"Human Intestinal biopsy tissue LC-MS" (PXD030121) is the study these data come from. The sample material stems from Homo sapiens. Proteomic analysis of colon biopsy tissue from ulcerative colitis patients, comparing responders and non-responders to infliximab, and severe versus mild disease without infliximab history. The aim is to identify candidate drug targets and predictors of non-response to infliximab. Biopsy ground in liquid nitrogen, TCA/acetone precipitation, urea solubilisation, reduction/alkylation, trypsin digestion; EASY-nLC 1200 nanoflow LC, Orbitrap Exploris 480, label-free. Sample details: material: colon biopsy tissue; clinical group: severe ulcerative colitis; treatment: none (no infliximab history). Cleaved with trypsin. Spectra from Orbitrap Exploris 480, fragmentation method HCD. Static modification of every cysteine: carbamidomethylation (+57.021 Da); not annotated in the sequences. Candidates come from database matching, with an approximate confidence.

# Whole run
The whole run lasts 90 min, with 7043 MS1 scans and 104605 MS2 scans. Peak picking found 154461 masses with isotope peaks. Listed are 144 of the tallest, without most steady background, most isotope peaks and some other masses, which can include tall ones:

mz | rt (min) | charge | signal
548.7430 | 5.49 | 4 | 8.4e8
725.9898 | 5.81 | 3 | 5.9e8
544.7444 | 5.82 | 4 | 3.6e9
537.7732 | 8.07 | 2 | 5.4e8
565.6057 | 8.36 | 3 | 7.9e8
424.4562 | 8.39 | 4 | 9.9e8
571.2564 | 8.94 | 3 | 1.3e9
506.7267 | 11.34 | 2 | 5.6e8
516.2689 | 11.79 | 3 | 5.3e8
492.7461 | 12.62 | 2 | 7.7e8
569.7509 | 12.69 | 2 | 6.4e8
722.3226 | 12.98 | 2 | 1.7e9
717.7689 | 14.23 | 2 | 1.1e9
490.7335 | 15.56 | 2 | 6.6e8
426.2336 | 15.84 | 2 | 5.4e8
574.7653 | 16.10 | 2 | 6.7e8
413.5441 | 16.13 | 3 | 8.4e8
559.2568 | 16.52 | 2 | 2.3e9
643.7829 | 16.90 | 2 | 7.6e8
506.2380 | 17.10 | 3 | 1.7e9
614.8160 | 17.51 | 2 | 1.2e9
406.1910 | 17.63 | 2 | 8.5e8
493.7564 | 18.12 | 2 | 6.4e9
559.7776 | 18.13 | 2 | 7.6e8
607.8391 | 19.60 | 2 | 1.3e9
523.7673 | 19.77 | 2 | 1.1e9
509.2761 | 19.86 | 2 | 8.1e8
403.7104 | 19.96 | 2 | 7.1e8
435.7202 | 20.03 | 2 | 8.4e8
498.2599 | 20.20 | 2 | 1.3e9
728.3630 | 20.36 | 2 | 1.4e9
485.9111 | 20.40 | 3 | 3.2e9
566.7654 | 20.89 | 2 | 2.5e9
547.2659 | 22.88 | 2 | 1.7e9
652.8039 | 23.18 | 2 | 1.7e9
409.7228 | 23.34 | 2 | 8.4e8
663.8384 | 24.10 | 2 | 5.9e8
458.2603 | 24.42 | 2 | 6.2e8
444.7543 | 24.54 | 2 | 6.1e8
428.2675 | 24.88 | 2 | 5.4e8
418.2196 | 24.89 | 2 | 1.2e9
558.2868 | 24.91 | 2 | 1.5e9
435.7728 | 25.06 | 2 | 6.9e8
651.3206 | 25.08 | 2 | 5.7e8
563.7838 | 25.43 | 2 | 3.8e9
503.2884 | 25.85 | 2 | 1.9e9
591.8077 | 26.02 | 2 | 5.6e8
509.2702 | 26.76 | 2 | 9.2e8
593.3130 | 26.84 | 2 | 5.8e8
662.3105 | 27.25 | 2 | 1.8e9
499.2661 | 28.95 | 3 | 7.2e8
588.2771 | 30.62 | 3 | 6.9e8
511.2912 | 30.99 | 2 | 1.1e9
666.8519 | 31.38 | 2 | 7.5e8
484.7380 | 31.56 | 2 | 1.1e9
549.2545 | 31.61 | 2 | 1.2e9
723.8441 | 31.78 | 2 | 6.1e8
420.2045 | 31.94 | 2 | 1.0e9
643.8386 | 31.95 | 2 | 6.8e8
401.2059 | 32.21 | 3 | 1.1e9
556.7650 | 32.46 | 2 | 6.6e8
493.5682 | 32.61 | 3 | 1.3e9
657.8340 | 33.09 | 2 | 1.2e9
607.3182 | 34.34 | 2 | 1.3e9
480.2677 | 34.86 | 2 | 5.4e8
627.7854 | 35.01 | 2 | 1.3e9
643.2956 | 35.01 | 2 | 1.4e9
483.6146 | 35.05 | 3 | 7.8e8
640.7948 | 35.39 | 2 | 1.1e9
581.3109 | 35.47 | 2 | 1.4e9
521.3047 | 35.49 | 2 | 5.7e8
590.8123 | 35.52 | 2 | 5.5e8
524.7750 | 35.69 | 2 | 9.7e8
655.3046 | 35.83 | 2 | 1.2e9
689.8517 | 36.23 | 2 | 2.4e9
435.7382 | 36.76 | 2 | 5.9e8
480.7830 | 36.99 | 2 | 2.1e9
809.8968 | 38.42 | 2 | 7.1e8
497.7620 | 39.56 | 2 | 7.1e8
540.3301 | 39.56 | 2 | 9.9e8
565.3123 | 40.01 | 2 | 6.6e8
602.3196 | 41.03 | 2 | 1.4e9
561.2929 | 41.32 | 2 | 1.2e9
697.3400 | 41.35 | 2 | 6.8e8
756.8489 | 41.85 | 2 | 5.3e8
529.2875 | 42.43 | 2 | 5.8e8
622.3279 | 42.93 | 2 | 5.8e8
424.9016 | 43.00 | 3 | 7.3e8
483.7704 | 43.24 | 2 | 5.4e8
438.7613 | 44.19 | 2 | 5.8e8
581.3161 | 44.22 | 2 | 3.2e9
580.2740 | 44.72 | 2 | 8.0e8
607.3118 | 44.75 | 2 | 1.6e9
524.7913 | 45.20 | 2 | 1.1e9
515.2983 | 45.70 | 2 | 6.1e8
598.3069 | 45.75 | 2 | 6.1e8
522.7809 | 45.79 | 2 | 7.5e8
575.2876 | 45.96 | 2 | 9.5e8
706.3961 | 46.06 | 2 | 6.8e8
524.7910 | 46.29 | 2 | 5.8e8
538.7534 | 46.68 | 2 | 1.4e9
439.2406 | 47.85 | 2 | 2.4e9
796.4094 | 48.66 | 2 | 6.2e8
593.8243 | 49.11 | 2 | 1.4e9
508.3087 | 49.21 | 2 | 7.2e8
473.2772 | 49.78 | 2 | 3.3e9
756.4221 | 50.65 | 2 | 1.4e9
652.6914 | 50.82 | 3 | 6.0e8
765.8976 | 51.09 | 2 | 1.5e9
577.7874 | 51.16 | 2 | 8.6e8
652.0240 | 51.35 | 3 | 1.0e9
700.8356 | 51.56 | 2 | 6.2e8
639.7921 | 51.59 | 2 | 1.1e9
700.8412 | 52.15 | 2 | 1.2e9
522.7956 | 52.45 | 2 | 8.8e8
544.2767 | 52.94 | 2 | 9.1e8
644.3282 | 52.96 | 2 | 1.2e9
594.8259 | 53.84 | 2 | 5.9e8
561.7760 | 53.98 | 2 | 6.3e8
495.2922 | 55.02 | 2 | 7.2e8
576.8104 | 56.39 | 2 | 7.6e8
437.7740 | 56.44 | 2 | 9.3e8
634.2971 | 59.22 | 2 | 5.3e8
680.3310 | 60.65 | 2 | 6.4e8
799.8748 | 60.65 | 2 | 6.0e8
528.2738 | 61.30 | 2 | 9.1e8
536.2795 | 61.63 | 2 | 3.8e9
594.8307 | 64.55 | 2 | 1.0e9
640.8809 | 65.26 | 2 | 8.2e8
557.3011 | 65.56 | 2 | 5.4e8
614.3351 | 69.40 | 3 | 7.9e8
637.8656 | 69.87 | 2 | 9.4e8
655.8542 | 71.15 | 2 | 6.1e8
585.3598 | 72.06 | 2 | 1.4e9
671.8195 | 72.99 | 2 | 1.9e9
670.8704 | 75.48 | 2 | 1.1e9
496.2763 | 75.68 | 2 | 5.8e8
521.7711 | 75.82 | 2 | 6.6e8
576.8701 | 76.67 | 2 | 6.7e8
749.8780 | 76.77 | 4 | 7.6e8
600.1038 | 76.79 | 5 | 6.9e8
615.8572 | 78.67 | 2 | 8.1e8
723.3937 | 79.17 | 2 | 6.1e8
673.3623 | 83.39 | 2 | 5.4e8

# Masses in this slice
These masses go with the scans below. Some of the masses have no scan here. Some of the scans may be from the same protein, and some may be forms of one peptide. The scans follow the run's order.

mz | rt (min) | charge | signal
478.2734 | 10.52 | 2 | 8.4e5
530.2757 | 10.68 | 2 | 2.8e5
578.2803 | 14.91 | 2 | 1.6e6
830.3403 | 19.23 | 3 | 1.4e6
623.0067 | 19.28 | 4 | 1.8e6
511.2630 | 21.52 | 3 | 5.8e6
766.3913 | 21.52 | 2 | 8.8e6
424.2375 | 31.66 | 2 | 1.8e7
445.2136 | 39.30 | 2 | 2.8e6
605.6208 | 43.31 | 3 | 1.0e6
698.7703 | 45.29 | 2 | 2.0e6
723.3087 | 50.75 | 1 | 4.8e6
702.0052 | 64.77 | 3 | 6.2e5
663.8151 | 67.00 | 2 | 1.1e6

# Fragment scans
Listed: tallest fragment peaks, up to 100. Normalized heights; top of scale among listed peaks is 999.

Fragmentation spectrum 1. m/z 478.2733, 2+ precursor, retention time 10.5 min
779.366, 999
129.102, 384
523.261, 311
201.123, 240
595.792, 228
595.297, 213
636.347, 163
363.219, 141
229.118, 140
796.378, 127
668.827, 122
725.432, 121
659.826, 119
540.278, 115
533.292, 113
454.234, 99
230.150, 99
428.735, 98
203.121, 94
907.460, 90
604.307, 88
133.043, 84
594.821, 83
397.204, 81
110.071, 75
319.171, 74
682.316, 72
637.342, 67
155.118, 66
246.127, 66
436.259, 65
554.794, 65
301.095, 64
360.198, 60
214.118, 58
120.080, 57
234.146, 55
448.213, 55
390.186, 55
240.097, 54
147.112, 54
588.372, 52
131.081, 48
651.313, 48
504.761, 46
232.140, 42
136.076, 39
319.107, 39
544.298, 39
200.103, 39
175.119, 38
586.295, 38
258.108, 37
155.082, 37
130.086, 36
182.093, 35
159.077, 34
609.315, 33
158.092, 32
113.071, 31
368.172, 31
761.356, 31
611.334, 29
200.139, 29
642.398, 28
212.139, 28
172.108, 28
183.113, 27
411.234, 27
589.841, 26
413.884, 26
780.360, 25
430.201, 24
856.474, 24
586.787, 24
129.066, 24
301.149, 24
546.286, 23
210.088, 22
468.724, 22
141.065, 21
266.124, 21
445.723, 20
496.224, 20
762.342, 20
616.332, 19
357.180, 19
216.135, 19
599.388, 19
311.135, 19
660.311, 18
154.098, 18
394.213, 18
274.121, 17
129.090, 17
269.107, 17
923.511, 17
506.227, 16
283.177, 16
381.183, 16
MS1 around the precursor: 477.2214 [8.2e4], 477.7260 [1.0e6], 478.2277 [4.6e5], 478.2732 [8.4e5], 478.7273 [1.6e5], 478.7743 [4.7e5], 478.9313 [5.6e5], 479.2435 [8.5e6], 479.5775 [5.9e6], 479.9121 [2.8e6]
Suggested sequence: VMHQIISK, high
Annotated peaks: 147.112 -> y1 +K, 234.146 -> y2 +S, 588.372 -> y5 +QII, 725.432 -> y6 +H, 363.219 -> y6^2, 856.474 -> y7 +M, 428.735 -> y7^2, 368.172 -> b3 +VMH, 609.315 -> b5 +QI, 129.102 -> y1-H2O, 130.086 -> y1-NH3, 216.135 -> y2-H2O, 203.121 -> a2, 110.071 -> Imm-H
Likely co-fragmented peptide: VEQATKPSFESGR, 3+, precursor 479.25. Ions: 175.119 -> y1, 229.118 -> b2, 232.140 -> y2, 319.171 -> y3, 357.180 -> b3, 448.213 -> y4, 682.316 -> y6, 779.366 -> y7, 907.460 -> y8

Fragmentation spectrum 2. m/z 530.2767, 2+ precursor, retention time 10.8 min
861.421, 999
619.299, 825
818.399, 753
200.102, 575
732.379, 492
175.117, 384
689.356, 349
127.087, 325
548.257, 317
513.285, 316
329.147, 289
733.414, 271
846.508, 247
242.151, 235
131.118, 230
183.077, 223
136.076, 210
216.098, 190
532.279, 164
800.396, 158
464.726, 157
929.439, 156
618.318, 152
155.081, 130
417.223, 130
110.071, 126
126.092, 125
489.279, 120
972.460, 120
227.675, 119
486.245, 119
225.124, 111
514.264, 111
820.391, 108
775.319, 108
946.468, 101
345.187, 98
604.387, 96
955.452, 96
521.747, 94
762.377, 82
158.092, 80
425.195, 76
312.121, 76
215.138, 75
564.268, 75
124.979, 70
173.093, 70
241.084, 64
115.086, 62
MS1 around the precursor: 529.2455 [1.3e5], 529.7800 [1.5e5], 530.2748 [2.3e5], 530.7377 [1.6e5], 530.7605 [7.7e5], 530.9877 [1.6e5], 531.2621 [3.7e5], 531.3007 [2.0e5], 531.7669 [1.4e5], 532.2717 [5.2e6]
Suggested sequence: LQEAESNLR, high
Annotated peaks: 175.117 -> y1 +R, 489.279 -> y4 +SNL, 618.318 -> y5 +E, 689.356 -> y6 +A, 345.187 -> y6^2, 818.399 -> y7 +E, 946.468 -> y8 +Q, 242.151 -> b2 +LQ, 158.092 -> y1-NH3, 800.396 -> y7-H2O, 929.439 -> y8-NH3, 464.726 -> y8-H2O^2, 225.124 -> b2-NH3, 425.195 -> b4-NH3, 329.147 -> int(QEA)

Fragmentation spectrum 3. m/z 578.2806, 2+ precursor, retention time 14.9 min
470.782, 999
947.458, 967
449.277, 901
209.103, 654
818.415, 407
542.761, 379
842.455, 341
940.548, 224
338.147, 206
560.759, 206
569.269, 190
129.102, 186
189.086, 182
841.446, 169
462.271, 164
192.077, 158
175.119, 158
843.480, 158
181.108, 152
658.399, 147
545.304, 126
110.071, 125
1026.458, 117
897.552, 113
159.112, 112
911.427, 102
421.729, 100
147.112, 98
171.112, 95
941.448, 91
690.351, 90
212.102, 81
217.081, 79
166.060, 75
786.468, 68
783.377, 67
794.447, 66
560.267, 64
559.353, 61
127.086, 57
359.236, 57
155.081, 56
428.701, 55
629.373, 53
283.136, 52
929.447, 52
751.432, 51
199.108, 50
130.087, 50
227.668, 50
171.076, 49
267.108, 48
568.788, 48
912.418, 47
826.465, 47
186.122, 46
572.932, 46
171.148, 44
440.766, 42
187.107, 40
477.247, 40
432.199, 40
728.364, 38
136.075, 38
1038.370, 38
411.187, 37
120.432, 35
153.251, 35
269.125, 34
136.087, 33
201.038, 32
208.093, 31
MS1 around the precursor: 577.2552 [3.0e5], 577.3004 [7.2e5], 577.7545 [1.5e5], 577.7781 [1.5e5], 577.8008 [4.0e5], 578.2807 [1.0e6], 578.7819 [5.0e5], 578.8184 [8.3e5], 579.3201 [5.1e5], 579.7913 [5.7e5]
Suggested sequence: AHECLGEALR, very high
Annotated peaks: 175.119 -> y1 +R, 359.236 -> y3 +AL, 545.304 -> y5 +GE, 818.415 -> y7 +CL, 947.458 -> y8 +E, 542.761 -> y9^2 +H, 209.103 -> b2 +AH, 338.147 -> b3 +E, 929.447 -> y8-H2O, 181.108 -> a2, 569.269 -> prec-H2O^2, 110.071 -> Imm-H

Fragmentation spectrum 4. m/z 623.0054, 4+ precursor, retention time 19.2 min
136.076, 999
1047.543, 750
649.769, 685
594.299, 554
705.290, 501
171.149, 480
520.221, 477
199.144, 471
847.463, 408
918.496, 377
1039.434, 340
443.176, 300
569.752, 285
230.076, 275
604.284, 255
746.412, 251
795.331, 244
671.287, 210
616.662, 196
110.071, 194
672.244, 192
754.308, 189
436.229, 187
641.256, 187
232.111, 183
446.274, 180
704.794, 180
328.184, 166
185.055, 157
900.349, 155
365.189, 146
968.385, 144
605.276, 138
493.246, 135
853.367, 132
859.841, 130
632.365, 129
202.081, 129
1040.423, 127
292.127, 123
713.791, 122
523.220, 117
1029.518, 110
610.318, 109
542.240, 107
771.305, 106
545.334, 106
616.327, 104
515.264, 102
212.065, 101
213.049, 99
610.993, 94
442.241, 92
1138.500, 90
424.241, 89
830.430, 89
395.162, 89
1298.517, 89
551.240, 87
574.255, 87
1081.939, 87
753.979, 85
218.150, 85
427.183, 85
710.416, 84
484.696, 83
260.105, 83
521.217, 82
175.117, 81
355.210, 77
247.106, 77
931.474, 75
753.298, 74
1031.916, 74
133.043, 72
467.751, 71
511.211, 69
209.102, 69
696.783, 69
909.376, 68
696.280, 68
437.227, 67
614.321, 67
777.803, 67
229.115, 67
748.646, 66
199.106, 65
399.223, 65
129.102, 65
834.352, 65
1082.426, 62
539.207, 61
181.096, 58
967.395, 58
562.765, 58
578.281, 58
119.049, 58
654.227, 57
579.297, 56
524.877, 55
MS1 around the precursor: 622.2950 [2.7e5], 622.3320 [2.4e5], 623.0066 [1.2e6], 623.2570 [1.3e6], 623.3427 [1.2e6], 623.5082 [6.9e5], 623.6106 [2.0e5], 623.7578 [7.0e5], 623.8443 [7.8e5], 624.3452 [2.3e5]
Suggested sequence: DNPTEDVEYQCVADNCHSHAK, very high
Annotated peaks: 218.150 -> y2 +AK, 355.210 -> y3 +H, 442.241 -> y4 +S, 579.297 -> y5 +H, 853.367 -> y7 +NC, 427.183 -> y7^2, 968.385 -> y8 +D, 484.696 -> y8^2, 1039.434 -> y9 +A, 520.221 -> y9^2, 1138.500 -> y10 +V, 569.752 -> y10^2, 1298.517 -> y11 +C, 649.769 -> y11^2, 713.791 -> y12^2 +Q, 795.331 -> y13^2 +Y, 859.841 -> y14^2 +E, 909.376 -> y15^2 +V, 1081.939 -> y18^2 +TED, 753.979 -> y19^3 +P, 230.076 -> b2 +DN, 672.244 -> b6, 771.305 -> b7 +V, 900.349 -> b8 +E, 129.102 -> y1-H2O, 511.211 -> y9-H2O^2, 641.256 -> y11-NH3^2, 704.794 -> y12-H2O^2, 705.290 -> y12-NH3^2, 212.065 -> b2-H2O, 213.049 -> b2-NH3, 539.207 -> b5-H2O, 654.227 -> b6-H2O, 753.298 -> b7-H2O, 202.081 -> a2, 181.096 -> int(PT-H2O), 199.106 -> int(PT), 209.102 -> int(HA), 229.115 -> int(VE), 232.111 -> int(CV-CO), 260.105 -> int(CV), 292.127 -> int(YQ), 443.176 -> int(PTED), 542.240 -> int(PTEDV), 671.287 -> int(PTEDVE), 110.071 -> Imm-H, 133.043 -> Imm-C(cam), 136.076 -> Imm-Y, 754.308 -> y19^3 13C
Likely co-fragmented peptide: VVEATNSVTAVR, 2+, precursor 623.34. Ions: 175.117 -> y1, 199.144 -> b2, 328.184 -> b3, 399.223 -> b4, 545.334 -> y5, 632.365 -> y6, 746.412 -> y7, 918.496 -> y9

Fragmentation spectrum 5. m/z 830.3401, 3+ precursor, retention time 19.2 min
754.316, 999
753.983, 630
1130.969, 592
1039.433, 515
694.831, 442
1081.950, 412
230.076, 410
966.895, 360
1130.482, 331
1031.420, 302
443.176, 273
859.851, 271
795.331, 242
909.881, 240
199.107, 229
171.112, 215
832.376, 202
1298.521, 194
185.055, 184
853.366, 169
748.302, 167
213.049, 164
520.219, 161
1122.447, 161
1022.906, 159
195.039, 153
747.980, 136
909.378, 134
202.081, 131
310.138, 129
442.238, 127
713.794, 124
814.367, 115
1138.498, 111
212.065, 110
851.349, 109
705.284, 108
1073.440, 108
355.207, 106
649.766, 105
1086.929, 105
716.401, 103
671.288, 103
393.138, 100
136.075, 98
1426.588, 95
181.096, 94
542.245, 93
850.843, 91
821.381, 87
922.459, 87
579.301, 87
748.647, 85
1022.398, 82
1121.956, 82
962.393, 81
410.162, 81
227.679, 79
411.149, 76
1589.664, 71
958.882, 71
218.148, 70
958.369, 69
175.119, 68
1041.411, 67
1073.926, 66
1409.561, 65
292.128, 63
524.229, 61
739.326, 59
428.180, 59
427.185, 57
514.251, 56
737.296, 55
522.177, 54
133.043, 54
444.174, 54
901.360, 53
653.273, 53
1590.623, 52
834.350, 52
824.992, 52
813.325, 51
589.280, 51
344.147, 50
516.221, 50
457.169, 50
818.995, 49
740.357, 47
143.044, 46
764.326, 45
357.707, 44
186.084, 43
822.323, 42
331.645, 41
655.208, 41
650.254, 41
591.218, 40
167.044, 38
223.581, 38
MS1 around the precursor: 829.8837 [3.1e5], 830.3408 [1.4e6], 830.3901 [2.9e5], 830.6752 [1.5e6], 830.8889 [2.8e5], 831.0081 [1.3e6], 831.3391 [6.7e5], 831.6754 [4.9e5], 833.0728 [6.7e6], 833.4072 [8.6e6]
Same neutral mass as scan 4, at another charge and at about the same time. The peaks in common include that scan's y11, y11^2, y12^2, y13^2, y14^2, y15^2, y18^2 and y19^3.
Suggested sequence: DNPTEDVEYQCVADNCHSHAK, very high
Annotated peaks: 218.148 -> y2 +AK, 355.207 -> y3 +H, 442.238 -> y4 +S, 579.301 -> y5 +H, 739.326 -> y6 +C, 853.366 -> y7 +N, 427.185 -> y7^2, 1039.433 -> y9 +AD, 520.219 -> y9^2, 1138.498 -> y10 +V, 1298.521 -> y11 +C, 649.766 -> y11^2, 1426.588 -> y12 +Q, 713.794 -> y12^2, 1589.664 -> y13 +Y, 795.331 -> y13^2, 859.851 -> y14^2 +E, 909.378 -> y15^2 +V, 966.895 -> y16^2 +D, 1031.420 -> y17^2 +E, 1081.950 -> y18^2 +T, 1130.482 -> y19^2 +P, 753.983 -> y19^3, 230.076 -> b2 +DN, 428.180 -> b4 +PT, 1022.398 -> y9-NH3, 1409.561 -> y12-NH3, 705.284 -> y12-NH3^2, 850.843 -> y14-H2O^2, 851.349 -> y14-NH3^2, 958.369 -> y16-NH3^2, 1022.906 -> y17-NH3^2, 1073.440 -> y18-NH3^2, 1121.956 -> y19-NH3^2, 212.065 -> b2-H2O, 213.049 -> b2-NH3, 410.162 -> b4-H2O, 411.149 -> b4-NH3, 655.208 -> b6-NH3, 202.081 -> a2, 171.112 -> int(VA), 181.096 -> int(PT-H2O), 199.107 -> int(PT), 292.128 -> int(YQ), 443.176 -> int(PTED), 542.245 -> int(PTEDV), 671.288 -> int(PTEDVE), 133.043 -> Imm-C(cam), 136.075 -> Imm-Y, 754.316 -> y19^3 13C, 909.881 -> y15^2 13C

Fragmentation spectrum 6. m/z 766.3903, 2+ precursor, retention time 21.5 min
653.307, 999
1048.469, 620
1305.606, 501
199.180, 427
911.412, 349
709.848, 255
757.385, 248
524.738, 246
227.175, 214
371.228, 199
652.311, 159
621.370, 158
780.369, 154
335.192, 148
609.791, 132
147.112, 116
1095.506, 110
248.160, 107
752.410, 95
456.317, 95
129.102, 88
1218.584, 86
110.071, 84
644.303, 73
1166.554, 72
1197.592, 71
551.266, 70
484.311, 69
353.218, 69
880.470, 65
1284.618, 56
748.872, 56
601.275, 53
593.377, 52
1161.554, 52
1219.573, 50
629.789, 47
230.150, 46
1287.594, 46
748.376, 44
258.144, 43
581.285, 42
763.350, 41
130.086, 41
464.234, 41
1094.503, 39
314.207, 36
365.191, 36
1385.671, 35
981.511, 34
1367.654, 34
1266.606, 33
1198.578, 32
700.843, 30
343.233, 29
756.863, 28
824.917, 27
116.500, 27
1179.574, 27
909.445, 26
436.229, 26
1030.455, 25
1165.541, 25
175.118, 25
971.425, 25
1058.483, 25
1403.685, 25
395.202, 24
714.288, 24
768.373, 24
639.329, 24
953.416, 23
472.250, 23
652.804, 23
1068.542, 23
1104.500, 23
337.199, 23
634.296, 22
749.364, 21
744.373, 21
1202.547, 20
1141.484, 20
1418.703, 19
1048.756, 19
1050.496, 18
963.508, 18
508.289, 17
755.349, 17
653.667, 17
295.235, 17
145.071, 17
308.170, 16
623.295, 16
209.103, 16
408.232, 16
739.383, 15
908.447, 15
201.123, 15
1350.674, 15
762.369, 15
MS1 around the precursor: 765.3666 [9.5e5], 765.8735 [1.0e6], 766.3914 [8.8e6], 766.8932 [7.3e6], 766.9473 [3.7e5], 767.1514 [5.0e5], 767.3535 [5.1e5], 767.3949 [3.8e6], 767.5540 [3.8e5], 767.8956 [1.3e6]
Suggested sequence: IISGIHMQTSESTK, very high
Annotated peaks: 147.112 -> y1 +K, 248.160 -> y2 +T, 335.192 -> y3 +S, 464.234 -> y4 +E, 551.266 -> y5 +S, 652.311 -> y6 +T, 780.369 -> y7 +Q, 911.412 -> y8 +M, 1048.469 -> y9 +H, 524.738 -> y9^2, 1161.554 -> y10 +I, 581.285 -> y10^2, 1218.584 -> y11 +G, 609.791 -> y11^2, 1305.606 -> y12 +S, 653.307 -> y12^2, 1418.703 -> y13 +I, 709.848 -> y13^2, 227.175 -> b2 +II, 314.207 -> b3 +S, 371.228 -> b4 +G, 484.311 -> b5 +I, 621.370 -> b6 +H, 752.410 -> b7 +M, 880.470 -> b8 +Q, 981.511 -> b9 +T, 1068.542 -> b10 +S, 1197.592 -> b11 +E, 1284.618 -> b12 +S, 1385.671 -> b13 +T, 129.102 -> y1-H2O, 130.086 -> y1-NH3, 230.150 -> y2-H2O, 763.350 -> y7-NH3, 1030.455 -> y9-H2O, 601.275 -> y11-NH3^2, 1287.594 -> y12-H2O, 644.303 -> y12-H2O^2, 700.843 -> y13-H2O^2, 353.218 -> b4-H2O, 963.508 -> b9-H2O, 1179.574 -> b11-H2O, 1266.606 -> b12-H2O, 1367.654 -> b13-H2O, 199.180 -> a2, 343.233 -> a4, 456.317 -> a5, 593.377 -> a6, 757.385 -> prec-H2O^2, 201.123 -> int(IS), 258.144 -> int(ISG), 308.170 -> int(GIH), 395.202 -> int(SGIH), 110.071 -> Imm-H

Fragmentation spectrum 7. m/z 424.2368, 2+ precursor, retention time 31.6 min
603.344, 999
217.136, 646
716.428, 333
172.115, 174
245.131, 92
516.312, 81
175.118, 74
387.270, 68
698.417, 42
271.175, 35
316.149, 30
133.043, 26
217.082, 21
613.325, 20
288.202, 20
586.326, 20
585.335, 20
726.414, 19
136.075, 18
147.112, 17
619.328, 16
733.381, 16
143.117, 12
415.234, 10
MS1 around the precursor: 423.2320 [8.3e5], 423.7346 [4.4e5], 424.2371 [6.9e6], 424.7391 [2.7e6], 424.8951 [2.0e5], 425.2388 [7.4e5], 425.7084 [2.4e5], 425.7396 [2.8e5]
Suggested sequence: MLSEVLR, very high
Annotated peaks: 175.118 -> y1 +R, 288.202 -> y2 +L, 387.270 -> y3 +V, 516.312 -> y4 +E, 603.344 -> y5 +S, 716.428 -> y6 +L, 245.131 -> b2 +ML, 271.175 -> y2-NH3, 585.335 -> y5-H2O, 698.417 -> y6-H2O, 217.136 -> a2, 415.234 -> prec-H2O^2, 217.082 -> int(SE), 316.149 -> int(SEV)

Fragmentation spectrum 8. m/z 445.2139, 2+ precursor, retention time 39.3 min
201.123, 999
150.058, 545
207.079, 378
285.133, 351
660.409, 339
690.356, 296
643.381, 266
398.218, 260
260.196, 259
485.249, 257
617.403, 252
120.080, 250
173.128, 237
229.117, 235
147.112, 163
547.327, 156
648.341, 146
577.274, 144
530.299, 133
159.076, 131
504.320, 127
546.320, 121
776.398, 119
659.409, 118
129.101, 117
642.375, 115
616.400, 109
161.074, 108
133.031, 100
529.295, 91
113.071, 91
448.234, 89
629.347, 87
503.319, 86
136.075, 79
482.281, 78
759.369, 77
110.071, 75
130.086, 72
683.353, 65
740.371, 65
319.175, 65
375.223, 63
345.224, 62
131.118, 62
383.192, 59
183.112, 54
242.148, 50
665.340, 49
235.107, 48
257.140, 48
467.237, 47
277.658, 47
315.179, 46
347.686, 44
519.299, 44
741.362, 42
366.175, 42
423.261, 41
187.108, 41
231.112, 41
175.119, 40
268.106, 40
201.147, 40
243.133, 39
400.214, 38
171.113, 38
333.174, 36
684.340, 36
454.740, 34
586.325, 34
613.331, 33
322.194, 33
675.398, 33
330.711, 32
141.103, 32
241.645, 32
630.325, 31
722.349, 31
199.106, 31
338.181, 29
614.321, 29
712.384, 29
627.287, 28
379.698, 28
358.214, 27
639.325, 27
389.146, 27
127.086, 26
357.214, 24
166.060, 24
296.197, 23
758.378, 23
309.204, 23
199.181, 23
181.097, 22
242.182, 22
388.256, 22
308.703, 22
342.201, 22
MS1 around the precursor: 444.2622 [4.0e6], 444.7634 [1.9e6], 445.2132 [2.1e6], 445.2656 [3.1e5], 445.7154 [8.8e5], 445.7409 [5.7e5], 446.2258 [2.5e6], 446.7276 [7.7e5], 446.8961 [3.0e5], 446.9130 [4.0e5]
Suggested sequence: FHISPTGM, high
Annotated peaks: 150.058 -> y1 +M, 207.079 -> y2 +G, 285.133 -> b2 +FH, 398.218 -> b3 +I, 485.249 -> b4 +S, 683.353 -> b6 +PT, 740.371 -> b7 +G, 467.237 -> b4-H2O, 665.340 -> b6-H2O, 333.174 -> b6-H2O^2, 257.140 -> a2, 338.181 -> int(HIS), 110.071 -> Imm-H, 120.080 -> Imm-F

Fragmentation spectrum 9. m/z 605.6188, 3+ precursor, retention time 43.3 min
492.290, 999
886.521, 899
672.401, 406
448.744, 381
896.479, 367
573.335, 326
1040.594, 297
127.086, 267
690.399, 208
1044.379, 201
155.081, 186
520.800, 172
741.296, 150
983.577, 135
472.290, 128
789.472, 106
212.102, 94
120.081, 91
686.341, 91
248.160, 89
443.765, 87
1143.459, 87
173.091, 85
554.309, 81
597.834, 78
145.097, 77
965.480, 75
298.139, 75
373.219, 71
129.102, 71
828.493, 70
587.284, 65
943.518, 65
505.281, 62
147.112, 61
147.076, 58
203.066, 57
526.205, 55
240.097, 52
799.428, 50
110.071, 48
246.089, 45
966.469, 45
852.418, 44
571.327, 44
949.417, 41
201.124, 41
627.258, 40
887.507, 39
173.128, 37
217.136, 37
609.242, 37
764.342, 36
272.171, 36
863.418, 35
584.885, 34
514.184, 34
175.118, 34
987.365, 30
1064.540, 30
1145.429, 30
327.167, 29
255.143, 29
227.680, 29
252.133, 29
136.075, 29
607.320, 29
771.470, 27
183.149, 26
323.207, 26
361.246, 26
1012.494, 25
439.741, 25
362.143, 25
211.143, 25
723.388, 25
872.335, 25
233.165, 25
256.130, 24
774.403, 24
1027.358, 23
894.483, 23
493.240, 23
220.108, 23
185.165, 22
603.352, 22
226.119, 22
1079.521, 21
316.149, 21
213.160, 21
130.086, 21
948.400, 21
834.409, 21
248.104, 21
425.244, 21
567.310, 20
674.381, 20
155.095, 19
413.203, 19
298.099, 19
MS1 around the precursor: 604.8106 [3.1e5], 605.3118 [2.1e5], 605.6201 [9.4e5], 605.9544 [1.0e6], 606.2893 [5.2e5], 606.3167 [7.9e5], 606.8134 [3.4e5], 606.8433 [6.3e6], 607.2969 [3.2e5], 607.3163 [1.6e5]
Suggested sequence: HCDLTNMDGVVTVTPR, very high
Annotated peaks: 175.118 -> y1 +R, 272.171 -> y2 +P, 373.219 -> y3 +T, 472.290 -> y4 +V, 573.335 -> y5 +T, 672.401 -> y6 +V, 771.470 -> y7 +V, 828.493 -> y8 +G, 943.518 -> y9 +D, 298.099 -> b2 +HC, 526.205 -> b4 +DL, 627.258 -> b5 +T, 741.296 -> b6 +N, 872.335 -> b7 +M, 987.365 -> b8 +D, 1044.379 -> b9 +G, 1143.459 -> b10 +V, 255.143 -> y2-NH3, 609.242 -> b5-H2O, 362.143 -> b6-H2O^2, 1027.358 -> b9-NH3, 514.184 -> b9-NH3^2, 110.071 -> Imm-H

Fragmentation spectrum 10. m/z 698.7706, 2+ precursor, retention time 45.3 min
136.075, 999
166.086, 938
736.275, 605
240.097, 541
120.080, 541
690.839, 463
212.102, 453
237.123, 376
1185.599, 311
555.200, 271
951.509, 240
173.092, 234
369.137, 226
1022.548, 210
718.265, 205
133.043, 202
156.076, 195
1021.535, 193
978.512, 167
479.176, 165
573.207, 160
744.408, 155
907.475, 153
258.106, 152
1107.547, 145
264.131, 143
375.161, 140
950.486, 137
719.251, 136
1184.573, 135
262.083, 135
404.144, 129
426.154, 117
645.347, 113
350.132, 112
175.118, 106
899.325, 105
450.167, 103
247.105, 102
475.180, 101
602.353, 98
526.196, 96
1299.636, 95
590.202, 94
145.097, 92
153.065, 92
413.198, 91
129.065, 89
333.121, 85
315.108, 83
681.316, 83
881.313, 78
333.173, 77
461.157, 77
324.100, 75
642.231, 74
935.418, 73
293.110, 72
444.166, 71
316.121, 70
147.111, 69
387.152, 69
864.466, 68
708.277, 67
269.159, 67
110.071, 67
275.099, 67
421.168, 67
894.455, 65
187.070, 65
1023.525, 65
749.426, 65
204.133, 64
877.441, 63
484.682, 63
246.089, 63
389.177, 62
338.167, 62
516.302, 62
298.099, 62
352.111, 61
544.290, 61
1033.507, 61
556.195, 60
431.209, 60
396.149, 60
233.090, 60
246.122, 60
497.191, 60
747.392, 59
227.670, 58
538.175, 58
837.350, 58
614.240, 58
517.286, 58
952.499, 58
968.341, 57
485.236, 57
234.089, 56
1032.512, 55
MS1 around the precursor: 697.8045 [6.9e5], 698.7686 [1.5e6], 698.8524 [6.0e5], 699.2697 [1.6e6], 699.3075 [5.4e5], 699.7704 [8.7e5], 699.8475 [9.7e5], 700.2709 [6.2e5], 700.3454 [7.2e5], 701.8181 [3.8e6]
Suggested sequence: EQEGEYYCTAF, very high
Annotated peaks: 166.086 -> y1 +F, 237.123 -> y2 +A, 338.167 -> y3 +T, 258.106 -> b2 +EQ, 387.152 -> b3 +E, 444.166 -> b4 +G, 573.207 -> b5 +E, 736.275 -> b6 +Y, 899.325 -> b7 +Y, 240.097 -> b2-H2O, 369.137 -> b3-H2O, 426.154 -> b4-H2O, 555.200 -> b5-H2O, 556.195 -> b5-NH3, 718.265 -> b6-H2O, 719.251 -> b6-NH3, 881.313 -> b7-H2O, 708.277 -> a6, 315.108 -> int(CTA-H2O), 333.121 -> int(CTA), 350.132 -> int(GEY), 120.080 -> Imm-F, 133.043 -> Imm-C(cam), 136.075 -> Imm-Y

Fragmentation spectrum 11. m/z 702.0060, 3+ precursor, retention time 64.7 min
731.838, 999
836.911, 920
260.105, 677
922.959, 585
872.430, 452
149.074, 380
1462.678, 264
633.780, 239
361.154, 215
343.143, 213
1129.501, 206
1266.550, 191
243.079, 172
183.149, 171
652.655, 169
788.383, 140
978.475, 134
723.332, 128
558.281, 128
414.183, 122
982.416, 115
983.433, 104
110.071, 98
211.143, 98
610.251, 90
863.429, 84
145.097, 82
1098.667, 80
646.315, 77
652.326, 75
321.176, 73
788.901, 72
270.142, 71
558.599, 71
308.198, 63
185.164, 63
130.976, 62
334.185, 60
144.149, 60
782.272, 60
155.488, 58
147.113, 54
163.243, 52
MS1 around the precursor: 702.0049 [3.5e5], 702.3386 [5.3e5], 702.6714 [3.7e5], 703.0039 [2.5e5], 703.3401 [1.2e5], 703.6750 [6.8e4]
Suggested sequence: MQTAPLPVHFQMLCESSK, very high
Annotated peaks: 147.113 -> y1 +K, 321.176 -> y3 +SS, 610.251 -> y5 +CE, 723.332 -> y6 +L, 1129.501 -> y9 +FQM, 1266.550 -> y10 +H, 633.780 -> y10^2, 1462.678 -> y12 +PV, 731.838 -> y12^2, 788.383 -> y13^2 +L, 836.911 -> y14^2 +P, 872.430 -> y15^2 +A, 922.959 -> y16^2 +T, 260.105 -> b2 +MQ, 361.154 -> b3 +T, 863.429 -> y15-H2O^2, 978.475 -> y17-NH3^2, 243.079 -> b2-NH3, 343.143 -> b3-H2O, 414.183 -> b4-H2O, 183.149 -> int(PL-CO), 211.143 -> int(PL), 270.142 -> int(TAP), 308.198 -> int(PLP), 334.185 -> int(PVH), 110.071 -> Imm-H

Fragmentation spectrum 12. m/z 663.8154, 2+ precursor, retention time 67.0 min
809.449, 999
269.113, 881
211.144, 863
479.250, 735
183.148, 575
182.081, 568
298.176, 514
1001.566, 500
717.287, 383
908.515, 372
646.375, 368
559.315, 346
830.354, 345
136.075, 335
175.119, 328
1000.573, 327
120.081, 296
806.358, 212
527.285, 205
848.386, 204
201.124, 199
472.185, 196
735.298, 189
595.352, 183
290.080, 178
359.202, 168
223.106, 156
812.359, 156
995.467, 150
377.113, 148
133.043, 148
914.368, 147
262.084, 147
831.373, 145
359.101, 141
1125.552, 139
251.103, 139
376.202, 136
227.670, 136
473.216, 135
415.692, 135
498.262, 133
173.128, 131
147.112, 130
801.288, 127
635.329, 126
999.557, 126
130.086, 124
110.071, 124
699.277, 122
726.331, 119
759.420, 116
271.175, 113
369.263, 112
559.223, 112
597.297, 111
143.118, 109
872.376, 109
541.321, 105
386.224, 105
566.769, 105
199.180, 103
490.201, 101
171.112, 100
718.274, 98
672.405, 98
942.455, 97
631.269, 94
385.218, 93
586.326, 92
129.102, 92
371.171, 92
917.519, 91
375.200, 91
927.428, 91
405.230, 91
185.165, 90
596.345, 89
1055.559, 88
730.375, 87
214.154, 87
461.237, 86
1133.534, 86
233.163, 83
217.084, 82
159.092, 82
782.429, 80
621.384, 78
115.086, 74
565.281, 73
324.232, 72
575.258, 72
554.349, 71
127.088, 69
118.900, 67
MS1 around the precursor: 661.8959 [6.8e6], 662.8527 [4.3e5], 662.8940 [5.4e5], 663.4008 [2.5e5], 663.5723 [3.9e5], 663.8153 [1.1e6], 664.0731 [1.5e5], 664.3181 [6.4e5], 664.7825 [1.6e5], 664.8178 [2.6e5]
Suggested sequence: CESISGTLPISY, very high
Annotated peaks: 182.081 -> y1 +Y, 269.113 -> y2 +S, 479.250 -> y4 +PI, 290.080 -> b2 +CE, 377.113 -> b3 +S, 490.201 -> b4 +I, 735.298 -> b7 +SGT, 848.386 -> b8 +L, 251.103 -> y2-H2O, 461.237 -> y4-H2O, 359.101 -> b3-H2O, 472.185 -> b4-H2O, 559.223 -> b5-H2O, 717.287 -> b7-H2O, 927.428 -> b9-H2O, 133.043 -> a1, 262.084 -> a2, 298.176 -> int(PIS), 136.075 -> Imm-Y

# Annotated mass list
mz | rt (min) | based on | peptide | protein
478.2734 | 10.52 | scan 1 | VMHQIISK | ARHGAP45
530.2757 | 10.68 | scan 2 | LQEAESNLR | ARHGAP45
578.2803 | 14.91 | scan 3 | AHECLGEALR | ARHGAP45
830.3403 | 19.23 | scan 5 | DNPTEDVEYQCVADNCHSHAK | PECAM1
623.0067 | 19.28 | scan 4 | DNPTEDVEYQCVADNCHSHAK | PECAM1
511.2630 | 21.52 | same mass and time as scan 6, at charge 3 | IISGIHMQTSESTK | PECAM1
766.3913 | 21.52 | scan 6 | IISGIHMQTSESTK | PECAM1
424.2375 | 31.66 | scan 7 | MLSEVLR | PECAM1
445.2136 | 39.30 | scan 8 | FHISPTGM | PECAM1
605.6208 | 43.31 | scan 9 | HCDLTNMDGVVTVTPR | AFDN
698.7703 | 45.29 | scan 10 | EQEGEYYCTAF | PECAM1
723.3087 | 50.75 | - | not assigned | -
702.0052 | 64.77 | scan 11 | MQTAPLPVHFQMLCESSK | ARHGAP45
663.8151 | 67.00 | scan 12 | CESISGTLPISY | PECAM1

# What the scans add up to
- Scans 1, 2, 3 and 11: 4 peptides of Rho GTPase-activating protein 45 (ARHGAP45, Q92619). These scans cover residues 150-167, 395-403 and 515-532 of its 1136 residues.
- Scans 4, 5, 6, 7, 8, 10 and 12: 6 peptides of Platelet endothelial cell adhesion molecule (PECAM1, P16284). These scans cover residues 210-223, 238-245, 431-442, 466-493 and 565-575 of its 738 residues.